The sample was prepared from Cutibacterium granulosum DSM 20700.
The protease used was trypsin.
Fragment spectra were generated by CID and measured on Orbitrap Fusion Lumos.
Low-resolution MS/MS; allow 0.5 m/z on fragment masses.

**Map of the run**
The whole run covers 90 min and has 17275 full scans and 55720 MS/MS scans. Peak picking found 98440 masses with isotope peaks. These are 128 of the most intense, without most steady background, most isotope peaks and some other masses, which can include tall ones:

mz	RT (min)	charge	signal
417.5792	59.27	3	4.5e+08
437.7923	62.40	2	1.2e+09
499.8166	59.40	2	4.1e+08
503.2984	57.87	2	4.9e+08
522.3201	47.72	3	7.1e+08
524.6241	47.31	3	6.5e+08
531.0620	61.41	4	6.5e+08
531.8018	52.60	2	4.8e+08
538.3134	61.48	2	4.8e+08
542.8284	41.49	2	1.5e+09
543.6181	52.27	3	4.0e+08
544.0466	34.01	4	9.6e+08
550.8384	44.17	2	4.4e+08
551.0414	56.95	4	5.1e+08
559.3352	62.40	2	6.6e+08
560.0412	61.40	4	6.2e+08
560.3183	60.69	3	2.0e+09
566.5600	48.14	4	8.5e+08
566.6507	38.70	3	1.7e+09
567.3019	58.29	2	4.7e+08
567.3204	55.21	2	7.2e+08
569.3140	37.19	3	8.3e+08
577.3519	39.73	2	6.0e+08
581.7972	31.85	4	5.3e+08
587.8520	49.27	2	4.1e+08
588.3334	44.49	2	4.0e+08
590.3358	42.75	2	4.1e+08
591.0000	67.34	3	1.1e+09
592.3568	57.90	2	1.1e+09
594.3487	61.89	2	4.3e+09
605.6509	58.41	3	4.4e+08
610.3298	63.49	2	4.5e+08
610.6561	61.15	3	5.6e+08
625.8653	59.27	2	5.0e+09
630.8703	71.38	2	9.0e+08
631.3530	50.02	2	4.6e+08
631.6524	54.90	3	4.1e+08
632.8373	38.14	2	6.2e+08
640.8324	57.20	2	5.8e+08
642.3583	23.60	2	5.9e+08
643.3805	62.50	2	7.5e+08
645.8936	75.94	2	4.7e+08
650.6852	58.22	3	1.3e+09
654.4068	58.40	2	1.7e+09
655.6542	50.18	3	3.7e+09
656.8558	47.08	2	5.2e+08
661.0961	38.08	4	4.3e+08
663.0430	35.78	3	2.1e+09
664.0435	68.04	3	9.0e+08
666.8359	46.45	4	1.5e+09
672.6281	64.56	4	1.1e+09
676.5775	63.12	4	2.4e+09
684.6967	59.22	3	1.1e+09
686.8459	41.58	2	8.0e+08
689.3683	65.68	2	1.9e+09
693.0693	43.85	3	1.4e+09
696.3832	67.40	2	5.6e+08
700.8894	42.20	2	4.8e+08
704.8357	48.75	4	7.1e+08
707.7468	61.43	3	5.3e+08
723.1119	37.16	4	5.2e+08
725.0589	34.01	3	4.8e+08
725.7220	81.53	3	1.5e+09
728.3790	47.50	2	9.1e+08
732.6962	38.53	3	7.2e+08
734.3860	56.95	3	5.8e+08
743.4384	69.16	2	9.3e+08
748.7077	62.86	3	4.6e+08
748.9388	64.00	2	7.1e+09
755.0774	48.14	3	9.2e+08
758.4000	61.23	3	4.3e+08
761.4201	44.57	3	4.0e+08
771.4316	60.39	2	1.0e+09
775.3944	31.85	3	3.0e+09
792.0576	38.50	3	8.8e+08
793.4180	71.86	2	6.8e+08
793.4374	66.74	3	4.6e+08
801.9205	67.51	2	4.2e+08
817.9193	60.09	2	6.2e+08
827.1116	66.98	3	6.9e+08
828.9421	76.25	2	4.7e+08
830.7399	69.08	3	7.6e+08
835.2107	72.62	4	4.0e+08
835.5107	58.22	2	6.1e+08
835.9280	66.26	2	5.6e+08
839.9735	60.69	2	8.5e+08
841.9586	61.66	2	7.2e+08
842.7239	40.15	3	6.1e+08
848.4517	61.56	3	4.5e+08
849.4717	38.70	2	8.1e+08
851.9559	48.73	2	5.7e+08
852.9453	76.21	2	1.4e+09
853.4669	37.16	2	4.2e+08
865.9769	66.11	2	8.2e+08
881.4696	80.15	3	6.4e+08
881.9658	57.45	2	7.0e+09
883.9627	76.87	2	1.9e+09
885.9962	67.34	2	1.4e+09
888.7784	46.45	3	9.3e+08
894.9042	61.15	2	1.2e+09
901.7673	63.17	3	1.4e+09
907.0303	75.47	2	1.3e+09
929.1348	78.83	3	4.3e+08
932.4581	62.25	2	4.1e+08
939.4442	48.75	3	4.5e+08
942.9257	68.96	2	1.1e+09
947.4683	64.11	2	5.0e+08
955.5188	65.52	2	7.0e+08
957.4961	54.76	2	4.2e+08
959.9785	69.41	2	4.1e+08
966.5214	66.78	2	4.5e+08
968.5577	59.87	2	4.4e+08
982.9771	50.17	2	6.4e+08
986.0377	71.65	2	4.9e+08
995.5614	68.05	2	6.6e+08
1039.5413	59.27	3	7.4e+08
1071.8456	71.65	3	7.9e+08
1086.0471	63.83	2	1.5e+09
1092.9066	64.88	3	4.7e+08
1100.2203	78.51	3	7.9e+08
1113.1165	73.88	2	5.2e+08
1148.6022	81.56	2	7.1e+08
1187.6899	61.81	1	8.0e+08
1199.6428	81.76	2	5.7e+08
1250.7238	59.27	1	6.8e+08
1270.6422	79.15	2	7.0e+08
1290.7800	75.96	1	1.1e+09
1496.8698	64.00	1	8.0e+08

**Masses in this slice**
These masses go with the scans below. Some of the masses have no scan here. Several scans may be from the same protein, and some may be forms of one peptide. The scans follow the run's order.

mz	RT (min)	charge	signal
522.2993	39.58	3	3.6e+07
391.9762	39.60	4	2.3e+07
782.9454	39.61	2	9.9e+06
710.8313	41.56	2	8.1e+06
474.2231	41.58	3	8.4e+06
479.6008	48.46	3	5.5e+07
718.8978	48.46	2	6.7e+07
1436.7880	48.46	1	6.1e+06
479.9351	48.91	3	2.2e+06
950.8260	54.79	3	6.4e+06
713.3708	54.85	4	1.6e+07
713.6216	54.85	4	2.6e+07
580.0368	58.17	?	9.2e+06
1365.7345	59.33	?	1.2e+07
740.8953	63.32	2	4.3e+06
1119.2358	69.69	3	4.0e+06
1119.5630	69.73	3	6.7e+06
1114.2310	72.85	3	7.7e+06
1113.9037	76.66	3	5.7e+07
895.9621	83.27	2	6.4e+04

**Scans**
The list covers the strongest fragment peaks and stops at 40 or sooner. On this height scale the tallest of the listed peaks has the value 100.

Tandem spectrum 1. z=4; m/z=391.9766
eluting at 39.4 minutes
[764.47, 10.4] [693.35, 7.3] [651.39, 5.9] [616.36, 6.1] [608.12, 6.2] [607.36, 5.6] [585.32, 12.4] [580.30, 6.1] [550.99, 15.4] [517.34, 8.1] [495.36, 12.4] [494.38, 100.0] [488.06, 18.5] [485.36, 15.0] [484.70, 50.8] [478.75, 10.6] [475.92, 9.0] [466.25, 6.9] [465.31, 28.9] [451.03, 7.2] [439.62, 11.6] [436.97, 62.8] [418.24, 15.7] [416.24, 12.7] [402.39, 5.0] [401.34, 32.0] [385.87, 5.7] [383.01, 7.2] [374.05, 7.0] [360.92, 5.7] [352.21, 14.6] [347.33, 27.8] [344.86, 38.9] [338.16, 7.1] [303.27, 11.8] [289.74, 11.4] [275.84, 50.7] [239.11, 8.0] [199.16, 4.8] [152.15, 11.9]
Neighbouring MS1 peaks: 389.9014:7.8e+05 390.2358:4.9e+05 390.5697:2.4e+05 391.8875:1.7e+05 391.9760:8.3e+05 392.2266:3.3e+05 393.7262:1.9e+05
First choice: LTHILDALGNVDRK
Confidence in the match: high
Could also be: -
From: UDP-N-acetylglucosamine 2-epimerase (L860_08790, A0A9X5LSY9)
Fragment matches: [(303.27, "y2+ +RK"), (152.15, "y2++"), (418.24, "y3+ +D"), (517.34, "y4+ +V"), (344.86, "y6++ +GN"), (401.34, "y7++ +L"), (436.97, "y8++ +A"), (494.38, "y9++ +D"), (550.99, "y10++ +L"), (607.36, "y11++ +I"), (451.03, "y12+++ +H"), (484.70, "y13+++ +T"), (352.21, "b3+ +LTH"), (465.31, "b4+ +I"), (289.74, "b5++ +L"), (693.35, "b6+ +D"), (347.33, "b6++"), (764.47, "b7+ +A"), (383.01, "b7++"), (439.62, "b8++ +L"), (466.25, "b4+ iso1")]

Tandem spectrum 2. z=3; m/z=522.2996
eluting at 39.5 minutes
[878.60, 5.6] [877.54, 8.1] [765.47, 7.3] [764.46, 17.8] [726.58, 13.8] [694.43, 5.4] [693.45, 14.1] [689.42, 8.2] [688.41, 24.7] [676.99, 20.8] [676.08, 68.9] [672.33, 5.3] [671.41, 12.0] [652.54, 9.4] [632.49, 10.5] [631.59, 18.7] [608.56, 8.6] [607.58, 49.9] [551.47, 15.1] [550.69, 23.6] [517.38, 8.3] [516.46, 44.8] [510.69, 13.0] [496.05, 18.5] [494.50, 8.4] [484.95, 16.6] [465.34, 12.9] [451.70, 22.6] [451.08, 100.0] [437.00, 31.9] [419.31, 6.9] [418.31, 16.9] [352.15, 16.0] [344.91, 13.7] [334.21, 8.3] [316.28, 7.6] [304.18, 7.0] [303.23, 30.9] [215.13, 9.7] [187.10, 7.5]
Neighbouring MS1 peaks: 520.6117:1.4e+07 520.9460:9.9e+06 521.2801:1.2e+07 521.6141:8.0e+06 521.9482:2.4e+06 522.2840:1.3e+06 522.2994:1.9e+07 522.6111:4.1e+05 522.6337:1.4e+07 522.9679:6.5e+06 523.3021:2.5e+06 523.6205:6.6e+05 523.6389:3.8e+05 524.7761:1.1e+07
The same neutral mass as scan 1, in a different charge state and at about the same time. Recurring here: scan 1's y3+, y4+, y6++, y8++, y9++, y11++, y12+++ and y13+++.
First choice: LTHILDALGNVDRK
Confidence in the match: high
Could also be: -
From: UDP-N-acetylglucosamine 2-epimerase (L860_08790, A0A9X5LSY9)
Fragment matches: [(303.23, "y2+ +RK"), (418.31, "y3+ +D"), (517.38, "y4+ +V"), (316.28, "y5++ +N"), (688.41, "y6+ +G"), (344.91, "y6++"), (437.00, "y8++ +AL"), (494.50, "y9++ +D"), (607.58, "y11++ +IL"), (676.08, "y12++ +H"), (451.08, "y12+++"), (726.58, "y13++ +T"), (484.95, "y13+++"), (215.13, "b2+ +LT"), (352.15, "b3+ +H"), (465.34, "b4+ +I"), (693.45, "b6+ +LD"), (764.46, "b7+ +A"), (877.54, "b8+ +L"), (671.41, "y6-NH3+"), (334.21, "b3-H2O+"), (187.10, "a2+"), (516.46, "precursor-H2O+++"), (672.33, "y6-NH3+ iso1"), (689.42, "y6+ iso1"), (694.43, "b6+ iso1"), (765.47, "b7+ iso1"), (878.60, "b8+ iso1")]

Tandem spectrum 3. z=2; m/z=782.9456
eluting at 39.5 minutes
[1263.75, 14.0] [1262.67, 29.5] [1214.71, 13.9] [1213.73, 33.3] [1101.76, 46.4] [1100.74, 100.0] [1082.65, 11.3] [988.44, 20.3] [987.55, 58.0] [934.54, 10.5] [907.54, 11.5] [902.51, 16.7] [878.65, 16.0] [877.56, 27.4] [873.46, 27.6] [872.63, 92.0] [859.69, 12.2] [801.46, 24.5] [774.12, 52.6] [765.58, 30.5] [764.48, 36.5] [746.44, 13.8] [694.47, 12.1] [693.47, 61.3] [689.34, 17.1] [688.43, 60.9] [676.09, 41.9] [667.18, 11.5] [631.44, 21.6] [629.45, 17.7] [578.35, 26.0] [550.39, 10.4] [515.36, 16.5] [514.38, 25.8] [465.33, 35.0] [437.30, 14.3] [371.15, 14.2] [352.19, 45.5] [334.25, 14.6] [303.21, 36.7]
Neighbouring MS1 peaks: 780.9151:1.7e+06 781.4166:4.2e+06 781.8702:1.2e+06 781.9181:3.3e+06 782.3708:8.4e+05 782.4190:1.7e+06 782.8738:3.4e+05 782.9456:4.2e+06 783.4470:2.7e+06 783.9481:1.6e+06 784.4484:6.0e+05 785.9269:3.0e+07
The same neutral mass as scan 2, at another charge and at about the same time. The peaks in common include that scan's b3+, b4+, b6+, b7+, b8+, y2+, y6+ and y12++.
First choice: LTHILDALGNVDRK
Confidence in the match: high
Could also be: -
From: UDP-N-acetylglucosamine 2-epimerase (L860_08790, A0A9X5LSY9)
Fragment matches: [(303.21, "y2+ +RK"), (631.44, "y5+ +NVD"), (688.43, "y6+ +G"), (801.46, "y7+ +L"), (872.63, "y8+ +A"), (987.55, "y9+ +D"), (1100.74, "y10+ +L"), (1213.73, "y11+ +I"), (676.09, "y12++ +H"), (352.19, "b3+ +LTH"), (465.33, "b4+ +I"), (578.35, "b5+ +L"), (693.47, "b6+ +D"), (764.48, "b7+ +A"), (877.56, "b8+ +L"), (934.54, "b9+ +G"), (1262.67, "b12+ +NVD"), (1082.65, "y10-H2O+"), (334.25, "b3-H2O+"), (746.44, "b7-H2O+"), (437.30, "a4+"), (550.39, "a5+"), (774.12, "precursor-H2O++"), (689.34, "y6+ iso1"), (694.47, "b6+ iso1"), (873.46, "y8+ iso1"), (878.65, "b8+ iso1"), (988.44, "y9+ iso1"), (1101.76, "y10+ iso1"), (1214.71, "y11+ iso1"), (1263.75, "b12+ iso1")]

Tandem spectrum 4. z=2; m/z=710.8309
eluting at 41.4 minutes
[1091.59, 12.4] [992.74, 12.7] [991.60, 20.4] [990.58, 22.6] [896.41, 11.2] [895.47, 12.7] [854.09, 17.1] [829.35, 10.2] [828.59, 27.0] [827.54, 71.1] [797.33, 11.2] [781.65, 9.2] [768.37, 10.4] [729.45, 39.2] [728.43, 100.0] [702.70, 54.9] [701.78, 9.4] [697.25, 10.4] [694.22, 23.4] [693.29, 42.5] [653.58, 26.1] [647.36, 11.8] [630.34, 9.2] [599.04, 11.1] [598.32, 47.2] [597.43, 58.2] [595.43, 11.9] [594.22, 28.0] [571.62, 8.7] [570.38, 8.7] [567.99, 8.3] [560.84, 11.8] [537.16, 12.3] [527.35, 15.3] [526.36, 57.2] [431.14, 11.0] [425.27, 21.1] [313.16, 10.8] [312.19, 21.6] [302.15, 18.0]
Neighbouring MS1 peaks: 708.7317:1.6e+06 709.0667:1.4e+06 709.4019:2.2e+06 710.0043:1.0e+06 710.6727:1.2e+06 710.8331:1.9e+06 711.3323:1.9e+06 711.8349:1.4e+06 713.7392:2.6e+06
First choice: DGEEYVMATIHR
Confidence in the match: high
Could also be: -
From: UDP-N-acetylglucosamine 2-epimerase (L860_08790, A0A9X5LSY9)
Fragment matches: [(312.19, "y2+ +HR"), (425.27, "y3+ +I"), (526.36, "y4+ +T"), (597.43, "y5+ +A"), (728.43, "y6+ +M"), (827.54, "y7+ +V"), (990.58, "y8+ +Y"), (653.58, "y11++ +GEE"), (302.15, "b3+ +DGE"), (431.14, "b4+ +E"), (594.22, "b5+ +Y"), (693.29, "b6+ +V"), (895.47, "b8+ +MA"), (1091.59, "b10-H2O+"), (701.78, "precursor-H2O++"), (702.70, "precursor-NH3++"), (527.35, "y4+ iso1"), (694.22, "b6+ iso1"), (729.45, "y6+ iso1"), (828.59, "y7+ iso1")]

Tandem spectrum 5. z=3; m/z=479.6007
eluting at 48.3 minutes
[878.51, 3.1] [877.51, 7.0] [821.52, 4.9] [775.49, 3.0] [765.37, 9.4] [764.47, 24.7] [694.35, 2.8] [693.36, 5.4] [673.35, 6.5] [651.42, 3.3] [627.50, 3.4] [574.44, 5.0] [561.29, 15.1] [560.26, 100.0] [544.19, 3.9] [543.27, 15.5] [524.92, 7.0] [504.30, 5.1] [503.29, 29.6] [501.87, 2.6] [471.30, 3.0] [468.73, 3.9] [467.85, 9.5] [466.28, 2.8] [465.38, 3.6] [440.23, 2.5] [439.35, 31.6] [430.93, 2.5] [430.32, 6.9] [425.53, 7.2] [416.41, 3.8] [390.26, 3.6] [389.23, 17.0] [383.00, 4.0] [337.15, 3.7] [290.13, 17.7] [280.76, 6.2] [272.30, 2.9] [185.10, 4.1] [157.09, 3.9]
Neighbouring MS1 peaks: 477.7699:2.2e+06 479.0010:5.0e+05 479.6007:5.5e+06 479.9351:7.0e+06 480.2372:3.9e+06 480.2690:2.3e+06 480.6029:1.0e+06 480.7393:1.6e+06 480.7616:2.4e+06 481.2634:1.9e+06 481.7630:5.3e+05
Against scan 3, the neutral mass is about 128.10 Da lighter. Recurring here: scan 3's b4+, b6+, b7+ and b8+. Moved by the same mass: scan 3's y5+ to 503.29 (y4+ here), y6+ to 560.26 (y5+ here), y7+ to 673.35 (y6+ here).
First choice: LTHILDALGNVDR
Confidence in the match: high
Could also be: -
From: UDP-N-acetylglucosamine 2-epimerase (L860_08790, A0A9X5LSY9)
Fragment matches: [(290.13, "y2+ +DR"), (389.23, "y3+ +V"), (503.29, "y4+ +N"), (560.26, "y5+ +G"), (673.35, "y6+ +L"), (337.15, "y6++"), (465.38, "b4+"), (693.36, "b6+ +LD"), (764.47, "b7+ +A"), (877.51, "b8+ +L"), (439.35, "b8++"), (467.85, "b9++ +G"), (524.92, "b10++ +N"), (574.44, "b11++ +V"), (157.09, "y1-H2O+"), (543.27, "y10++ or y5-NH3+"), (390.26, "y3+ iso1"), (504.30, "y4+ iso1"), (561.29, "y5+ iso1"), (694.35, "b6+ iso1"), (765.37, "b7+ iso1"), (878.51, "b8+ iso1")]

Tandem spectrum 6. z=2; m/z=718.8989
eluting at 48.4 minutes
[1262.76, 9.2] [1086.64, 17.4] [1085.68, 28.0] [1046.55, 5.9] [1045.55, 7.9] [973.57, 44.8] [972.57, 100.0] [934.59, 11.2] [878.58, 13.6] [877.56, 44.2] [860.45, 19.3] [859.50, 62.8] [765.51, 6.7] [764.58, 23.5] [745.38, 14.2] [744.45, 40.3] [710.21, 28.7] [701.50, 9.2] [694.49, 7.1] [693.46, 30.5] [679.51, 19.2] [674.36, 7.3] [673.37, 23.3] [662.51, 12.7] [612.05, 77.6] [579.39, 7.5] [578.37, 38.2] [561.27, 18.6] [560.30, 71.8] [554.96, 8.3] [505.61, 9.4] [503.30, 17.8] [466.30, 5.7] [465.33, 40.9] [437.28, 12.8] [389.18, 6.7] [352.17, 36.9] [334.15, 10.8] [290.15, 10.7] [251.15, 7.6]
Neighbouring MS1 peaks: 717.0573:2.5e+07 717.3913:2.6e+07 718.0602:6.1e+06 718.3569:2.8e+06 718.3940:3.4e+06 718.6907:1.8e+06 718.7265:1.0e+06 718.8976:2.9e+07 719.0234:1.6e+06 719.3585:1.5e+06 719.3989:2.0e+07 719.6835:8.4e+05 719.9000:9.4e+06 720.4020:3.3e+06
The same neutral mass as scan 5, in a different charge state and at about the same time. Recurring here: that scan's b6+, b7+, b8+, y2+, y3+, y4+, y5+ and y6+.
First choice: LTHILDALGNVDR
Confidence in the match: high
Could also be: -
From: UDP-N-acetylglucosamine 2-epimerase (L860_08790, A0A9X5LSY9)
Fragment matches: [(290.15, "y2+ +DR"), (389.18, "y3+ +V"), (503.30, "y4+ +N"), (560.30, "y5+ +G"), (673.37, "y6+ +L"), (744.45, "y7+ +A"), (859.50, "y8+ +D"), (972.57, "y9+ +L"), (1085.68, "y10+ +I"), (612.05, "y11++ +H"), (662.51, "y12++ +T"), (352.17, "b3+ +LTH"), (465.33, "b4+ +I"), (578.37, "b5+ +L"), (693.46, "b6+ +D"), (764.58, "b7+ +A"), (877.56, "b8+ +L"), (934.59, "b9+ +G"), (1262.76, "b12+ +NVD"), (334.15, "b3-H2O+"), (437.28, "a4+"), (710.21, "precursor-H2O++"), (466.30, "b4+ iso1"), (561.27, "y5+ iso1"), (579.39, "b5+ iso1"), (674.36, "y6+ iso1"), (694.49, "b6+ iso1"), (745.38, "y7+ iso1"), (765.51, "b7+ iso1"), (860.45, "y8+ iso1"), (878.58, "b8+ iso1"), (973.57, "y9+ iso1"), (1086.64, "y10+ iso1")]

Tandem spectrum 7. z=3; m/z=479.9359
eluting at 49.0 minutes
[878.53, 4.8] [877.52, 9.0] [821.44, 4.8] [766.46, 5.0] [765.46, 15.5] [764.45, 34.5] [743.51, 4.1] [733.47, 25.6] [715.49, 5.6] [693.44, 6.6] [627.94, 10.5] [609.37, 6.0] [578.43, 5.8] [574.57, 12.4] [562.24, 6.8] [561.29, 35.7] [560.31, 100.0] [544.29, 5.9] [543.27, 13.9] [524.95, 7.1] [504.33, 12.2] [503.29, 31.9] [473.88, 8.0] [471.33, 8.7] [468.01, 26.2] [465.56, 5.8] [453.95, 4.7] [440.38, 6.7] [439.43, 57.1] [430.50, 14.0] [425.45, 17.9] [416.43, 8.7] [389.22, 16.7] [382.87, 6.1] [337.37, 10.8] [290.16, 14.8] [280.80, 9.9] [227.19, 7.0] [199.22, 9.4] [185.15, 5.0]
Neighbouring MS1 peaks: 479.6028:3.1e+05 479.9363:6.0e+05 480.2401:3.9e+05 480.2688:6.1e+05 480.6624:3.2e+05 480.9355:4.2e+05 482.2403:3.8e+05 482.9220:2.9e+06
First choice: LTHILDALGNVDR as its M+1 isotope
Confidence in the match: high
Could also be: -
From: UDP-N-acetylglucosamine 2-epimerase (L860_08790, A0A9X5LSY9)
Fragment matches: [(290.16, "y2+ +DR"), (389.22, "y3+ +V"), (503.29, "y4+ +N"), (560.31, "y5+ +G"), (337.37, "y6++ +L"), (578.43, "b5+"), (693.44, "b6+ +D"), (764.45, "b7+ +A"), (382.87, "b7++"), (877.52, "b8+ +L"), (439.43, "b8++"), (468.01, "b9++ +G"), (524.95, "b10++ +N"), (574.57, "b11++ +V"), (280.80, "y5++ or b5-H2O++"), (430.50, "y8++ or b8-H2O++"), (543.27, "y10++ or y5-NH3+"), (504.33, "y4+ iso1"), (561.29, "y5+ iso1"), (765.46, "b7+ iso1"), (878.53, "b8+ iso1")]

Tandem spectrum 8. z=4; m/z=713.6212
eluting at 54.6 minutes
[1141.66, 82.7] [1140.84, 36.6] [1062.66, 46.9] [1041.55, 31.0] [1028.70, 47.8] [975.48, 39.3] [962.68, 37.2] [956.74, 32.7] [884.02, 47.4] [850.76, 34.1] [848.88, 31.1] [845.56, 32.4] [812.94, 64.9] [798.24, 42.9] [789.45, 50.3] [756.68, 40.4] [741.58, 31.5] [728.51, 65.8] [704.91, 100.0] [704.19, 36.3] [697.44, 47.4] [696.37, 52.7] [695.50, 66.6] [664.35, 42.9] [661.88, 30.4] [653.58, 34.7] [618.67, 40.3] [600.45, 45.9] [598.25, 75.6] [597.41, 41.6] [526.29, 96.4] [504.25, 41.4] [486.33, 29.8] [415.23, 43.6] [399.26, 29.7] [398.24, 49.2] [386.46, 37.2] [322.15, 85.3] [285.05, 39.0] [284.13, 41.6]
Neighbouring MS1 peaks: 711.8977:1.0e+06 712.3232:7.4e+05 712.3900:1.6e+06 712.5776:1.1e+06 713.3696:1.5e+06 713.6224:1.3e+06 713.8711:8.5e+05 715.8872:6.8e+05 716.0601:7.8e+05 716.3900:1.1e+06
First choice: DSVLANPRPVPGVKDGEEYVMATIHR as its M+1 isotope
Confidence in the match: fairly high
Could also be: DSVLAN[+0.9840]PRPVPGVKDGEEYVMATIHR (very low)
A deamidated peptide is hard to tell from a heavier isotope of the unmodified one.
From: UDP-N-acetylglucosamine 2-epimerase (L860_08790, A0A9X5LSY9)
Fragment matches (best match): [(526.29, "y4+"), (597.41, "y5+ +A"), (728.51, "y6+ +M"), (789.45, "y21+++"), (812.94, "y22+++ +A"), (850.76, "y23+++ +L"), (415.23, "b4+"), (486.33, "b5+ +A"), (600.45, "b6+ +N")]

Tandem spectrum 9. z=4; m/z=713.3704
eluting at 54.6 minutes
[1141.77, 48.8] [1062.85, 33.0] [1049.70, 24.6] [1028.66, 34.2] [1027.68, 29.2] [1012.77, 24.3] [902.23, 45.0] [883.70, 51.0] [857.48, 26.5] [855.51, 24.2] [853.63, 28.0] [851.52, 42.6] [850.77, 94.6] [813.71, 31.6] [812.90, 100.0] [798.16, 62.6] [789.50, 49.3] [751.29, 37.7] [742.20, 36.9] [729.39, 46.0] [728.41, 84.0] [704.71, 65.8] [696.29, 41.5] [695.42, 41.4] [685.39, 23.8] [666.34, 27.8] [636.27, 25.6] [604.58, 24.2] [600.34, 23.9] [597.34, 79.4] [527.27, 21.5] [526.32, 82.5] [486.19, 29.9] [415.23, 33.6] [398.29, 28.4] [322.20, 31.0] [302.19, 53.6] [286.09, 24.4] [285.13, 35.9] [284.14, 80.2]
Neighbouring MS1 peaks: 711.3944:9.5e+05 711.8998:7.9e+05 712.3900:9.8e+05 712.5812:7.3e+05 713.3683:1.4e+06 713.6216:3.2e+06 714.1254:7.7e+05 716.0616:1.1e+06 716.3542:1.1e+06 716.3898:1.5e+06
Relative to scan 4, this peptide measures about 1429.81 Da heavier. The peaks in common include scan 4's y4+, y5+ and y6+.
First choice: DSVLANPRPVPGVKDGEEYVMATIHR
Confidence in the match: fairly high
Could also be: -
From: UDP-N-acetylglucosamine 2-epimerase (L860_08790, A0A9X5LSY9)
Fragment matches: [(526.32, "y4+"), (597.34, "y5+ +A"), (728.41, "y6+ +M"), (751.29, "y20+++"), (812.90, "y22+++ +AN"), (850.77, "y23+++ +L"), (883.70, "y24+++ +V"), (302.19, "b3+ +DSV"), (415.23, "b4+ +L"), (486.19, "b5+ +A"), (600.34, "b6+ +N"), (1049.70, "b10+"), (1012.77, "b19++"), (284.14, "b3-H2O+"), (857.48, "b17-H2O++"), (527.27, "y4+ iso1"), (729.39, "y6+ iso1")]

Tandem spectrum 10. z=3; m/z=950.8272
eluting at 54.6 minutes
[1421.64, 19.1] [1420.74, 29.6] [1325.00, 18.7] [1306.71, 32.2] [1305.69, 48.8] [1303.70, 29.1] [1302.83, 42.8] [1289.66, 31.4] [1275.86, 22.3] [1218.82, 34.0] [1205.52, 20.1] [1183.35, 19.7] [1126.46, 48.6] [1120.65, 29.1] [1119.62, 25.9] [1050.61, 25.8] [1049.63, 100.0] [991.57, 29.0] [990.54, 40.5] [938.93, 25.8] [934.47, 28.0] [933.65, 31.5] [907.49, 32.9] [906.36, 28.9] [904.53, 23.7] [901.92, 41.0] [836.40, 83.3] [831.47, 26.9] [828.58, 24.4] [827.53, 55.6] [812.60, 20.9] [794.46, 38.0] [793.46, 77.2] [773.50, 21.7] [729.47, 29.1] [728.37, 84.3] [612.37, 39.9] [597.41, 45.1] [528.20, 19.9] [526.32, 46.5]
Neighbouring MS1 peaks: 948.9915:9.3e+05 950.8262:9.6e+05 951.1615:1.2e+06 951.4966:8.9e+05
The same neutral mass as scan 9, in a different charge state and at about the same time. The peaks in common include that scan's b10+, y4+, y5+ and y6+.
First choice: DSVLANPRPVPGVKDGEEYVMATIHR
Confidence in the match: high
Could also be: -
From: UDP-N-acetylglucosamine 2-epimerase (L860_08790, A0A9X5LSY9)
Fragment matches: [(526.32, "y4+"), (597.41, "y5+ +A"), (728.37, "y6+ +M"), (827.53, "y7+ +V"), (990.54, "y8+ +Y"), (1119.62, "y9+ +E"), (1305.69, "y11+ +GE"), (1420.74, "y12+ +D"), (901.92, "y16++"), (1126.46, "y20++"), (1183.35, "y21++ +N"), (1218.82, "y22++ +A"), (1325.00, "y24++ +VL"), (1049.63, "b10+"), (1302.83, "b13+ +PGV"), (773.50, "b15++ +KD"), (729.47, "y6+ iso1"), (828.58, "y7+ iso1"), (991.57, "y8+ iso1"), (1050.61, "b10+ iso1"), (1303.70, "b13+ iso1"), (1306.71, "y11+ iso1"), (1421.64, "y12+ iso1")]

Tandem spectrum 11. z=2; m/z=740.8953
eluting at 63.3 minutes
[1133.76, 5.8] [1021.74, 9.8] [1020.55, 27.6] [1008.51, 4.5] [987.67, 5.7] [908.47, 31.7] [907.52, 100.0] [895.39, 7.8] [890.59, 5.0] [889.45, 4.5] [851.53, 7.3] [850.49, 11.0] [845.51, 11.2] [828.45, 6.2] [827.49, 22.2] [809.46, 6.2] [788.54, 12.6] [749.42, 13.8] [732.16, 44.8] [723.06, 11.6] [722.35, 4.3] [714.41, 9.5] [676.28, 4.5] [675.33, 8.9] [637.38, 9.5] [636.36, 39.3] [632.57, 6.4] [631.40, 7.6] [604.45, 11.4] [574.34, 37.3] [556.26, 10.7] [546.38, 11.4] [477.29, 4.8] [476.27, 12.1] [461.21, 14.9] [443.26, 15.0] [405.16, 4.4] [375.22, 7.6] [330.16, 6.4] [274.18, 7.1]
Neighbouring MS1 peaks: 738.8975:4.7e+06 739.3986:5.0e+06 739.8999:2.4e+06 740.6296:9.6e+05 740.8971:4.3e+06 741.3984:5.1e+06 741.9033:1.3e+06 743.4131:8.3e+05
First choice: EAFLLGTIC[+57.0215]TTVR
Confidence in the match: high
Could also be: -
From: UDP-N-acetylglucosamine 2-epimerase (L860_08790, A0A9X5LSY9)
Fragment matches: [(274.18, "y2+ +VR"), (375.22, "y3+ +T"), (476.27, "y4+ +T"), (636.36, "y5+ +C[+57.0215]"), (749.42, "y6+ +I"), (850.49, "y7+ +T"), (907.52, "y8+ +G"), (1020.55, "y9+ +L"), (1133.76, "y10+ +L"), (461.21, "b4+"), (574.34, "b5+ +L"), (631.40, "b6+ +G"), (845.51, "b8+ +TI"), (889.45, "y8-H2O+"), (890.59, "y8-NH3+"), (330.16, "b3-H2O+"), (443.26, "b4-H2O+"), (556.26, "b5-H2O+"), (714.41, "b7-H2O+"), (827.49, "b8-H2O+"), (546.38, "a5+"), (732.16, "precursor-H2O++"), (477.29, "y4+ iso1"), (637.38, "y5+ iso1"), (828.45, "b8-H2O+ iso1"), (851.53, "y7+ iso1"), (908.47, "y8+ iso1"), (1021.74, "y9+ iso1")]

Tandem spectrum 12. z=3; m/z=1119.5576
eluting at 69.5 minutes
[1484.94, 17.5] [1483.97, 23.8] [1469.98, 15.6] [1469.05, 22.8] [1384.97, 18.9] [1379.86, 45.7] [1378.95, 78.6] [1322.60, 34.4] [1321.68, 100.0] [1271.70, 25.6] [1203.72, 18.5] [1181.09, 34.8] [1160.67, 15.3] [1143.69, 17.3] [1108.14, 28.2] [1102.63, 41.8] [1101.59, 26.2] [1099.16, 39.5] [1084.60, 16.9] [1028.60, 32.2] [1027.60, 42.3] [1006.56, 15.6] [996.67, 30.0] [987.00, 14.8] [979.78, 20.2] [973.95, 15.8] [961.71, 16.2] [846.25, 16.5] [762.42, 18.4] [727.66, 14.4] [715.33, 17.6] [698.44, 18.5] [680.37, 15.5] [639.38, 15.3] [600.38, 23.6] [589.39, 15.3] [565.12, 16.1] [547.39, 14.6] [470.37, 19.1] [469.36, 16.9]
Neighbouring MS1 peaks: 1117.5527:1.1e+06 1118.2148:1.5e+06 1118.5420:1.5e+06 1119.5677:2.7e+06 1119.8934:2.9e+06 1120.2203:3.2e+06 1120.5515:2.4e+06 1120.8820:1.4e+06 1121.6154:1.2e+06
First choice: GNLTTIDPLAYPDM[+15.9949]VN[+0.9840]AVTHAAGVITDSGGLQK
Confidence in the match: very low
Could also be: -
From: UDP-N-acetylglucosamine 2-epimerase (L860_08790, A0A9X5LSY9), if the peptide is right
Fragment matches: [(589.39, "y6+"), (1181.09, "y23++"), (1321.68, "y26++ +PLA"), (1378.95, "y27++ +D"), (600.38, "b6+"), (715.33, "b7+ +D"), (996.67, "b10+ +PLA"), (1384.97, "b27++"), (469.36, "b5-H2O+"), (470.37, "b5-NH3+"), (698.44, "b7-NH3+")]

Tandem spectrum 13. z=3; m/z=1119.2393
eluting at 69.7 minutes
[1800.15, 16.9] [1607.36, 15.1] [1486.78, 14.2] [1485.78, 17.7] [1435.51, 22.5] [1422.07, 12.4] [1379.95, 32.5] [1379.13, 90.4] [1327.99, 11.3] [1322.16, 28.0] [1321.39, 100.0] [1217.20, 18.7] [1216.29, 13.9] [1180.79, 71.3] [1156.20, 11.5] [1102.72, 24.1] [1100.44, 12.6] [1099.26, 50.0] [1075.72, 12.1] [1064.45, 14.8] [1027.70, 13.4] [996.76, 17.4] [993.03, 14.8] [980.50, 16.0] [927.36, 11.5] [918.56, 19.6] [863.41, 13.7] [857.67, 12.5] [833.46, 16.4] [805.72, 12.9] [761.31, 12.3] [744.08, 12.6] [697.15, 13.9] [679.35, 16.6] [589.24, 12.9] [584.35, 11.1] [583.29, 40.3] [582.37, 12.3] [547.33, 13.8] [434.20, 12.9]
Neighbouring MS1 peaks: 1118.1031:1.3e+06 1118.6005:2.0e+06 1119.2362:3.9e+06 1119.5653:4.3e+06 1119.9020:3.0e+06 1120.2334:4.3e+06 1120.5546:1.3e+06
First choice: GNLTTIDPLAYPDM[+15.9949]VNAVTHAAGVITDSGGLQK
Confidence in the match: fairly high
Could also be: -
From: UDP-N-acetylglucosamine 2-epimerase (L860_08790, A0A9X5LSY9)
Fragment matches: [(589.24, "y6+"), (918.56, "y9+ +ITD"), (1099.26, "y22++"), (1180.79, "y23++ +Y"), (1216.29, "y24++ +A"), (1321.39, "y26++ +PL"), (1379.13, "y27++ +D"), (1435.51, "y28++ +I"), (1485.78, "y29++ +T"), (996.76, "b10+"), (582.37, "b6-H2O+"), (583.29, "b6-NH3+"), (857.67, "b16-H2O++"), (993.03, "y20++ or b19-H2O++"), (584.35, "b6-NH3+ iso1")]

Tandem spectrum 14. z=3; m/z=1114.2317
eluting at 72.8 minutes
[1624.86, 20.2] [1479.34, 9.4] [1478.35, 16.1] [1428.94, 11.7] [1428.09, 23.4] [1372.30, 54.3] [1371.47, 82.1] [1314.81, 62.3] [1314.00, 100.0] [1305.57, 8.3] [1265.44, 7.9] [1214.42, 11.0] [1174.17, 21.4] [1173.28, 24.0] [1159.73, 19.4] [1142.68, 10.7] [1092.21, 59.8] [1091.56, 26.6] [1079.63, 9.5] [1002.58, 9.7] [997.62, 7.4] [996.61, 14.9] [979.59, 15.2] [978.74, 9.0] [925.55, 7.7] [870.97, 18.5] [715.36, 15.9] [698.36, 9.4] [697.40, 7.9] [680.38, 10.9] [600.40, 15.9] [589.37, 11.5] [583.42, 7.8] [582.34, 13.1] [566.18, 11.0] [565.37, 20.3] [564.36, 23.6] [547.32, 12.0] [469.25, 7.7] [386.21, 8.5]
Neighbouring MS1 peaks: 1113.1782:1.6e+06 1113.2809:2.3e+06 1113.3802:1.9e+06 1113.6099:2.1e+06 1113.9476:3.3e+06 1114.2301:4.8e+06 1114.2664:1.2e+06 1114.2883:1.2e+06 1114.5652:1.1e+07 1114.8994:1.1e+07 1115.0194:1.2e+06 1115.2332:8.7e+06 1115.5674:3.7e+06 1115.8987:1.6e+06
Against scan 13, this peptide measures about 15.02 Da lighter. Recurring here: scan 13's b10+ and y6+. Shifted by that mass, divided by the ion's charge: scan 13's y22++ to 1091.56, y23++ to 1173.28, y26++ to 1314.00, y27++ to 1371.47, y28++ to 1428.09.
First choice: GNLTTIDPLAYPDMVN[+0.9840]AVTHAAGVITDSGGLQK
Confidence in the match: medium
Could also be: -
From: UDP-N-acetylglucosamine 2-epimerase (L860_08790, A0A9X5LSY9), if the peptide is right
Fragment matches: [(589.37, "y6+"), (1624.86, "y17+"), (1091.56, "y22++"), (1173.28, "y23++ +Y"), (1265.44, "y25++ +LA"), (1314.00, "y26++ +P"), (1371.47, "y27++ +D"), (1428.09, "y28++ +I"), (1478.35, "y29++ +T"), (386.21, "b4+"), (600.40, "b6+ +TI"), (715.36, "b7+ +D"), (925.55, "b9+ +PL"), (996.61, "b10+ +A"), (1159.73, "b11+ +Y"), (469.25, "b5-H2O+"), (582.34, "b6-H2O+"), (697.40, "b7-H2O+"), (698.36, "b7-NH3+"), (979.59, "b10-NH3+"), (1142.68, "b11-NH3+"), (997.62, "b10+ iso1")]

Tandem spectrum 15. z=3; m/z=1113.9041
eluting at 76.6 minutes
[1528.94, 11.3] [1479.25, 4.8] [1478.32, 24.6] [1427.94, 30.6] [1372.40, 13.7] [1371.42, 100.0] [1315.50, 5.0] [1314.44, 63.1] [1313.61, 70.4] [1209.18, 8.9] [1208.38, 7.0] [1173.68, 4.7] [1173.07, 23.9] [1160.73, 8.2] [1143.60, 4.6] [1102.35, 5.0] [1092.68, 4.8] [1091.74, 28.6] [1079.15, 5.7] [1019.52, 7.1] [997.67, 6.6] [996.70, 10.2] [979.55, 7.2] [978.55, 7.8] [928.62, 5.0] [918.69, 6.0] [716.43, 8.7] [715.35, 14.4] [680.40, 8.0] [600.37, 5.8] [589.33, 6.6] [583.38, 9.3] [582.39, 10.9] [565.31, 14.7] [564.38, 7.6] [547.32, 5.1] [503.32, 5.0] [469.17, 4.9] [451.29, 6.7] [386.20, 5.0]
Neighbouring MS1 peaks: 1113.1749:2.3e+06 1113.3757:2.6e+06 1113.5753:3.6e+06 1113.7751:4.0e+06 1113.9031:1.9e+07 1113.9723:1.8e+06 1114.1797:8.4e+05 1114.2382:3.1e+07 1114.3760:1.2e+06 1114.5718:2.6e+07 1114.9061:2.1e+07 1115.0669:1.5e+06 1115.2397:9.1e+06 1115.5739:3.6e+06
Against scan 13, this peptide measures about 16.01 Da lighter. The peaks in common include that scan's b10+, y6+ and y9+. Shifted by that mass, divided by the ion's charge: scan 13's y23++ to 1173.07, y24++ to 1208.38, y26++ to 1313.61.
First choice: GNLTTIDPLAYPDMVNAVTHAAGVITDSGGLQK
Confidence in the match: fairly high
Could also be: -
From: UDP-N-acetylglucosamine 2-epimerase (L860_08790, A0A9X5LSY9)
Fragment matches: [(589.33, "y6+"), (918.69, "y9+ +ITD"), (1173.07, "y23++"), (1208.38, "y24++ +A"), (1313.61, "y26++ +PL"), (1019.52, "y30+++"), (386.20, "b4+"), (600.37, "b6+ +TI"), (715.35, "b7+ +D"), (996.70, "b10+ +PLA"), (469.17, "b5-H2O+"), (582.39, "b6-H2O+"), (978.55, "b10-H2O+"), (716.43, "b7+ iso1"), (997.67, "b10+ iso1")]

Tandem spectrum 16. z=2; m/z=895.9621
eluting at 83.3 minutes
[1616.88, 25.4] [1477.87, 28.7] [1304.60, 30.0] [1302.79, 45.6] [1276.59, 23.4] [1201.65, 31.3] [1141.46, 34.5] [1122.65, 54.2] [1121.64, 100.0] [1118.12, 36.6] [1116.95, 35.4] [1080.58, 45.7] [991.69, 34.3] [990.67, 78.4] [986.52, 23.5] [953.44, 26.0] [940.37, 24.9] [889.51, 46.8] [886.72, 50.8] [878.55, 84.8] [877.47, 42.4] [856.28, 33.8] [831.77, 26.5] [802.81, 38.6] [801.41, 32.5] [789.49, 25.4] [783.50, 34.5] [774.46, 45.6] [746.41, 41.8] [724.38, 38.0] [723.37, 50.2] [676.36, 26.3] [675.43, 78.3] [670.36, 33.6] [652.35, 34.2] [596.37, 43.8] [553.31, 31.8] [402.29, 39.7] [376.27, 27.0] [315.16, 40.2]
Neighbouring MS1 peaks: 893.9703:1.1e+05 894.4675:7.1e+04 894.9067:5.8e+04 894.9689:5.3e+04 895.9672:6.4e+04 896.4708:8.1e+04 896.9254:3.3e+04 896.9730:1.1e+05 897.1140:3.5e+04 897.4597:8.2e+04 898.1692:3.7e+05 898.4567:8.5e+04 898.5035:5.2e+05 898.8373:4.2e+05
First choice: SVLVGDVMTDVC[+57.0215]LQVR
Confidence in the match: high
Could also be: -
From: UDP-N-acetylglucosamine 2-epimerase (L860_08790, A0A9X5LSY9)
Fragment matches: [(402.29, "y3+ +QVR"), (675.43, "y5+ +C[+57.0215]L"), (774.46, "y6+ +V"), (889.51, "y7+ +D"), (990.67, "y8+ +T"), (1121.64, "y9+ +M"), (746.41, "y13++"), (670.36, "b7+"), (801.41, "b8+ +M"), (1276.59, "b12+"), (1616.88, "b15+ +LQV"), (553.31, "b6-H2O+"), (652.35, "b7-H2O+"), (783.50, "b8-H2O+"), (886.72, "precursor-H2O++"), (676.36, "y5+ iso1"), (991.69, "y8+ iso1"), (1122.65, "y9+ iso1")]

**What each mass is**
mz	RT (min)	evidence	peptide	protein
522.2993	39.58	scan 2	LTHILDALGNVDRK	UDP-N-acetylglucosamine 2-epimerase (A0A9X5LSY9)
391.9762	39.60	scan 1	LTHILDALGNVDRK	UDP-N-acetylglucosamine 2-epimerase (A0A9X5LSY9)
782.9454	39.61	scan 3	LTHILDALGNVDRK	UDP-N-acetylglucosamine 2-epimerase (A0A9X5LSY9)
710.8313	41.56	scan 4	DGEEYVMATIHR	UDP-N-acetylglucosamine 2-epimerase (A0A9X5LSY9)
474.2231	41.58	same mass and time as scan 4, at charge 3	DGEEYVMATIHR	UDP-N-acetylglucosamine 2-epimerase (A0A9X5LSY9)
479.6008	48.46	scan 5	LTHILDALGNVDR	UDP-N-acetylglucosamine 2-epimerase (A0A9X5LSY9)
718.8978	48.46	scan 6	LTHILDALGNVDR	UDP-N-acetylglucosamine 2-epimerase (A0A9X5LSY9)
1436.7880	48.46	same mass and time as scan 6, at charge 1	LTHILDALGNVDR	UDP-N-acetylglucosamine 2-epimerase (A0A9X5LSY9)
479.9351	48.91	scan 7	LTHILDALGNVDR as its M+1 isotope	UDP-N-acetylglucosamine 2-epimerase (A0A9X5LSY9)
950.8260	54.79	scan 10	DSVLANPRPVPGVKDGEEYVMATIHR	UDP-N-acetylglucosamine 2-epimerase (A0A9X5LSY9)
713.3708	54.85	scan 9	DSVLANPRPVPGVKDGEEYVMATIHR	UDP-N-acetylglucosamine 2-epimerase (A0A9X5LSY9)
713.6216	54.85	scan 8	DSVLANPRPVPGVKDGEEYVMATIHR as its M+1 isotope	UDP-N-acetylglucosamine 2-epimerase (A0A9X5LSY9)
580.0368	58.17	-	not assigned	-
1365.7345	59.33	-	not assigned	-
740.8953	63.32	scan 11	EAFLLGTIC[+57.0215]TTVR	UDP-N-acetylglucosamine 2-epimerase (A0A9X5LSY9)
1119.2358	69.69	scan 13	GNLTTIDPLAYPDM[+15.9949]VNAVTHAAGVITDSGGLQK	UDP-N-acetylglucosamine 2-epimerase (A0A9X5LSY9)
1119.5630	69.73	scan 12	GNLTTIDPLAYPDM[+15.9949]VN[+0.9840]AVTHAAGVITDSGGLQK (only a guess)	UDP-N-acetylglucosamine 2-epimerase (A0A9X5LSY9), if the peptide is right
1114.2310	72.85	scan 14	GNLTTIDPLAYPDMVN[+0.9840]AVTHAAGVITDSGGLQK (uncertain)	UDP-N-acetylglucosamine 2-epimerase (A0A9X5LSY9), if the peptide is right
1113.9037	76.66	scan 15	GNLTTIDPLAYPDMVNAVTHAAGVITDSGGLQK	UDP-N-acetylglucosamine 2-epimerase (A0A9X5LSY9)
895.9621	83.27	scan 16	SVLVGDVMTDVC[+57.0215]LQVR	UDP-N-acetylglucosamine 2-epimerase (A0A9X5LSY9)

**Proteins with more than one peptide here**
- Scans 1, 2, 3, 4, 5, 6, 7, 8, 9, 10, 11, 13, 15 and 16: 7 peptides of UDP-N-acetylglucosamine 2-epimerase (L860_08790, A0A9X5LSY9). These scans cover residues 163-204, 214-227 and 250-295 of its 357 residues. Scans 12 and 14 may belong here too.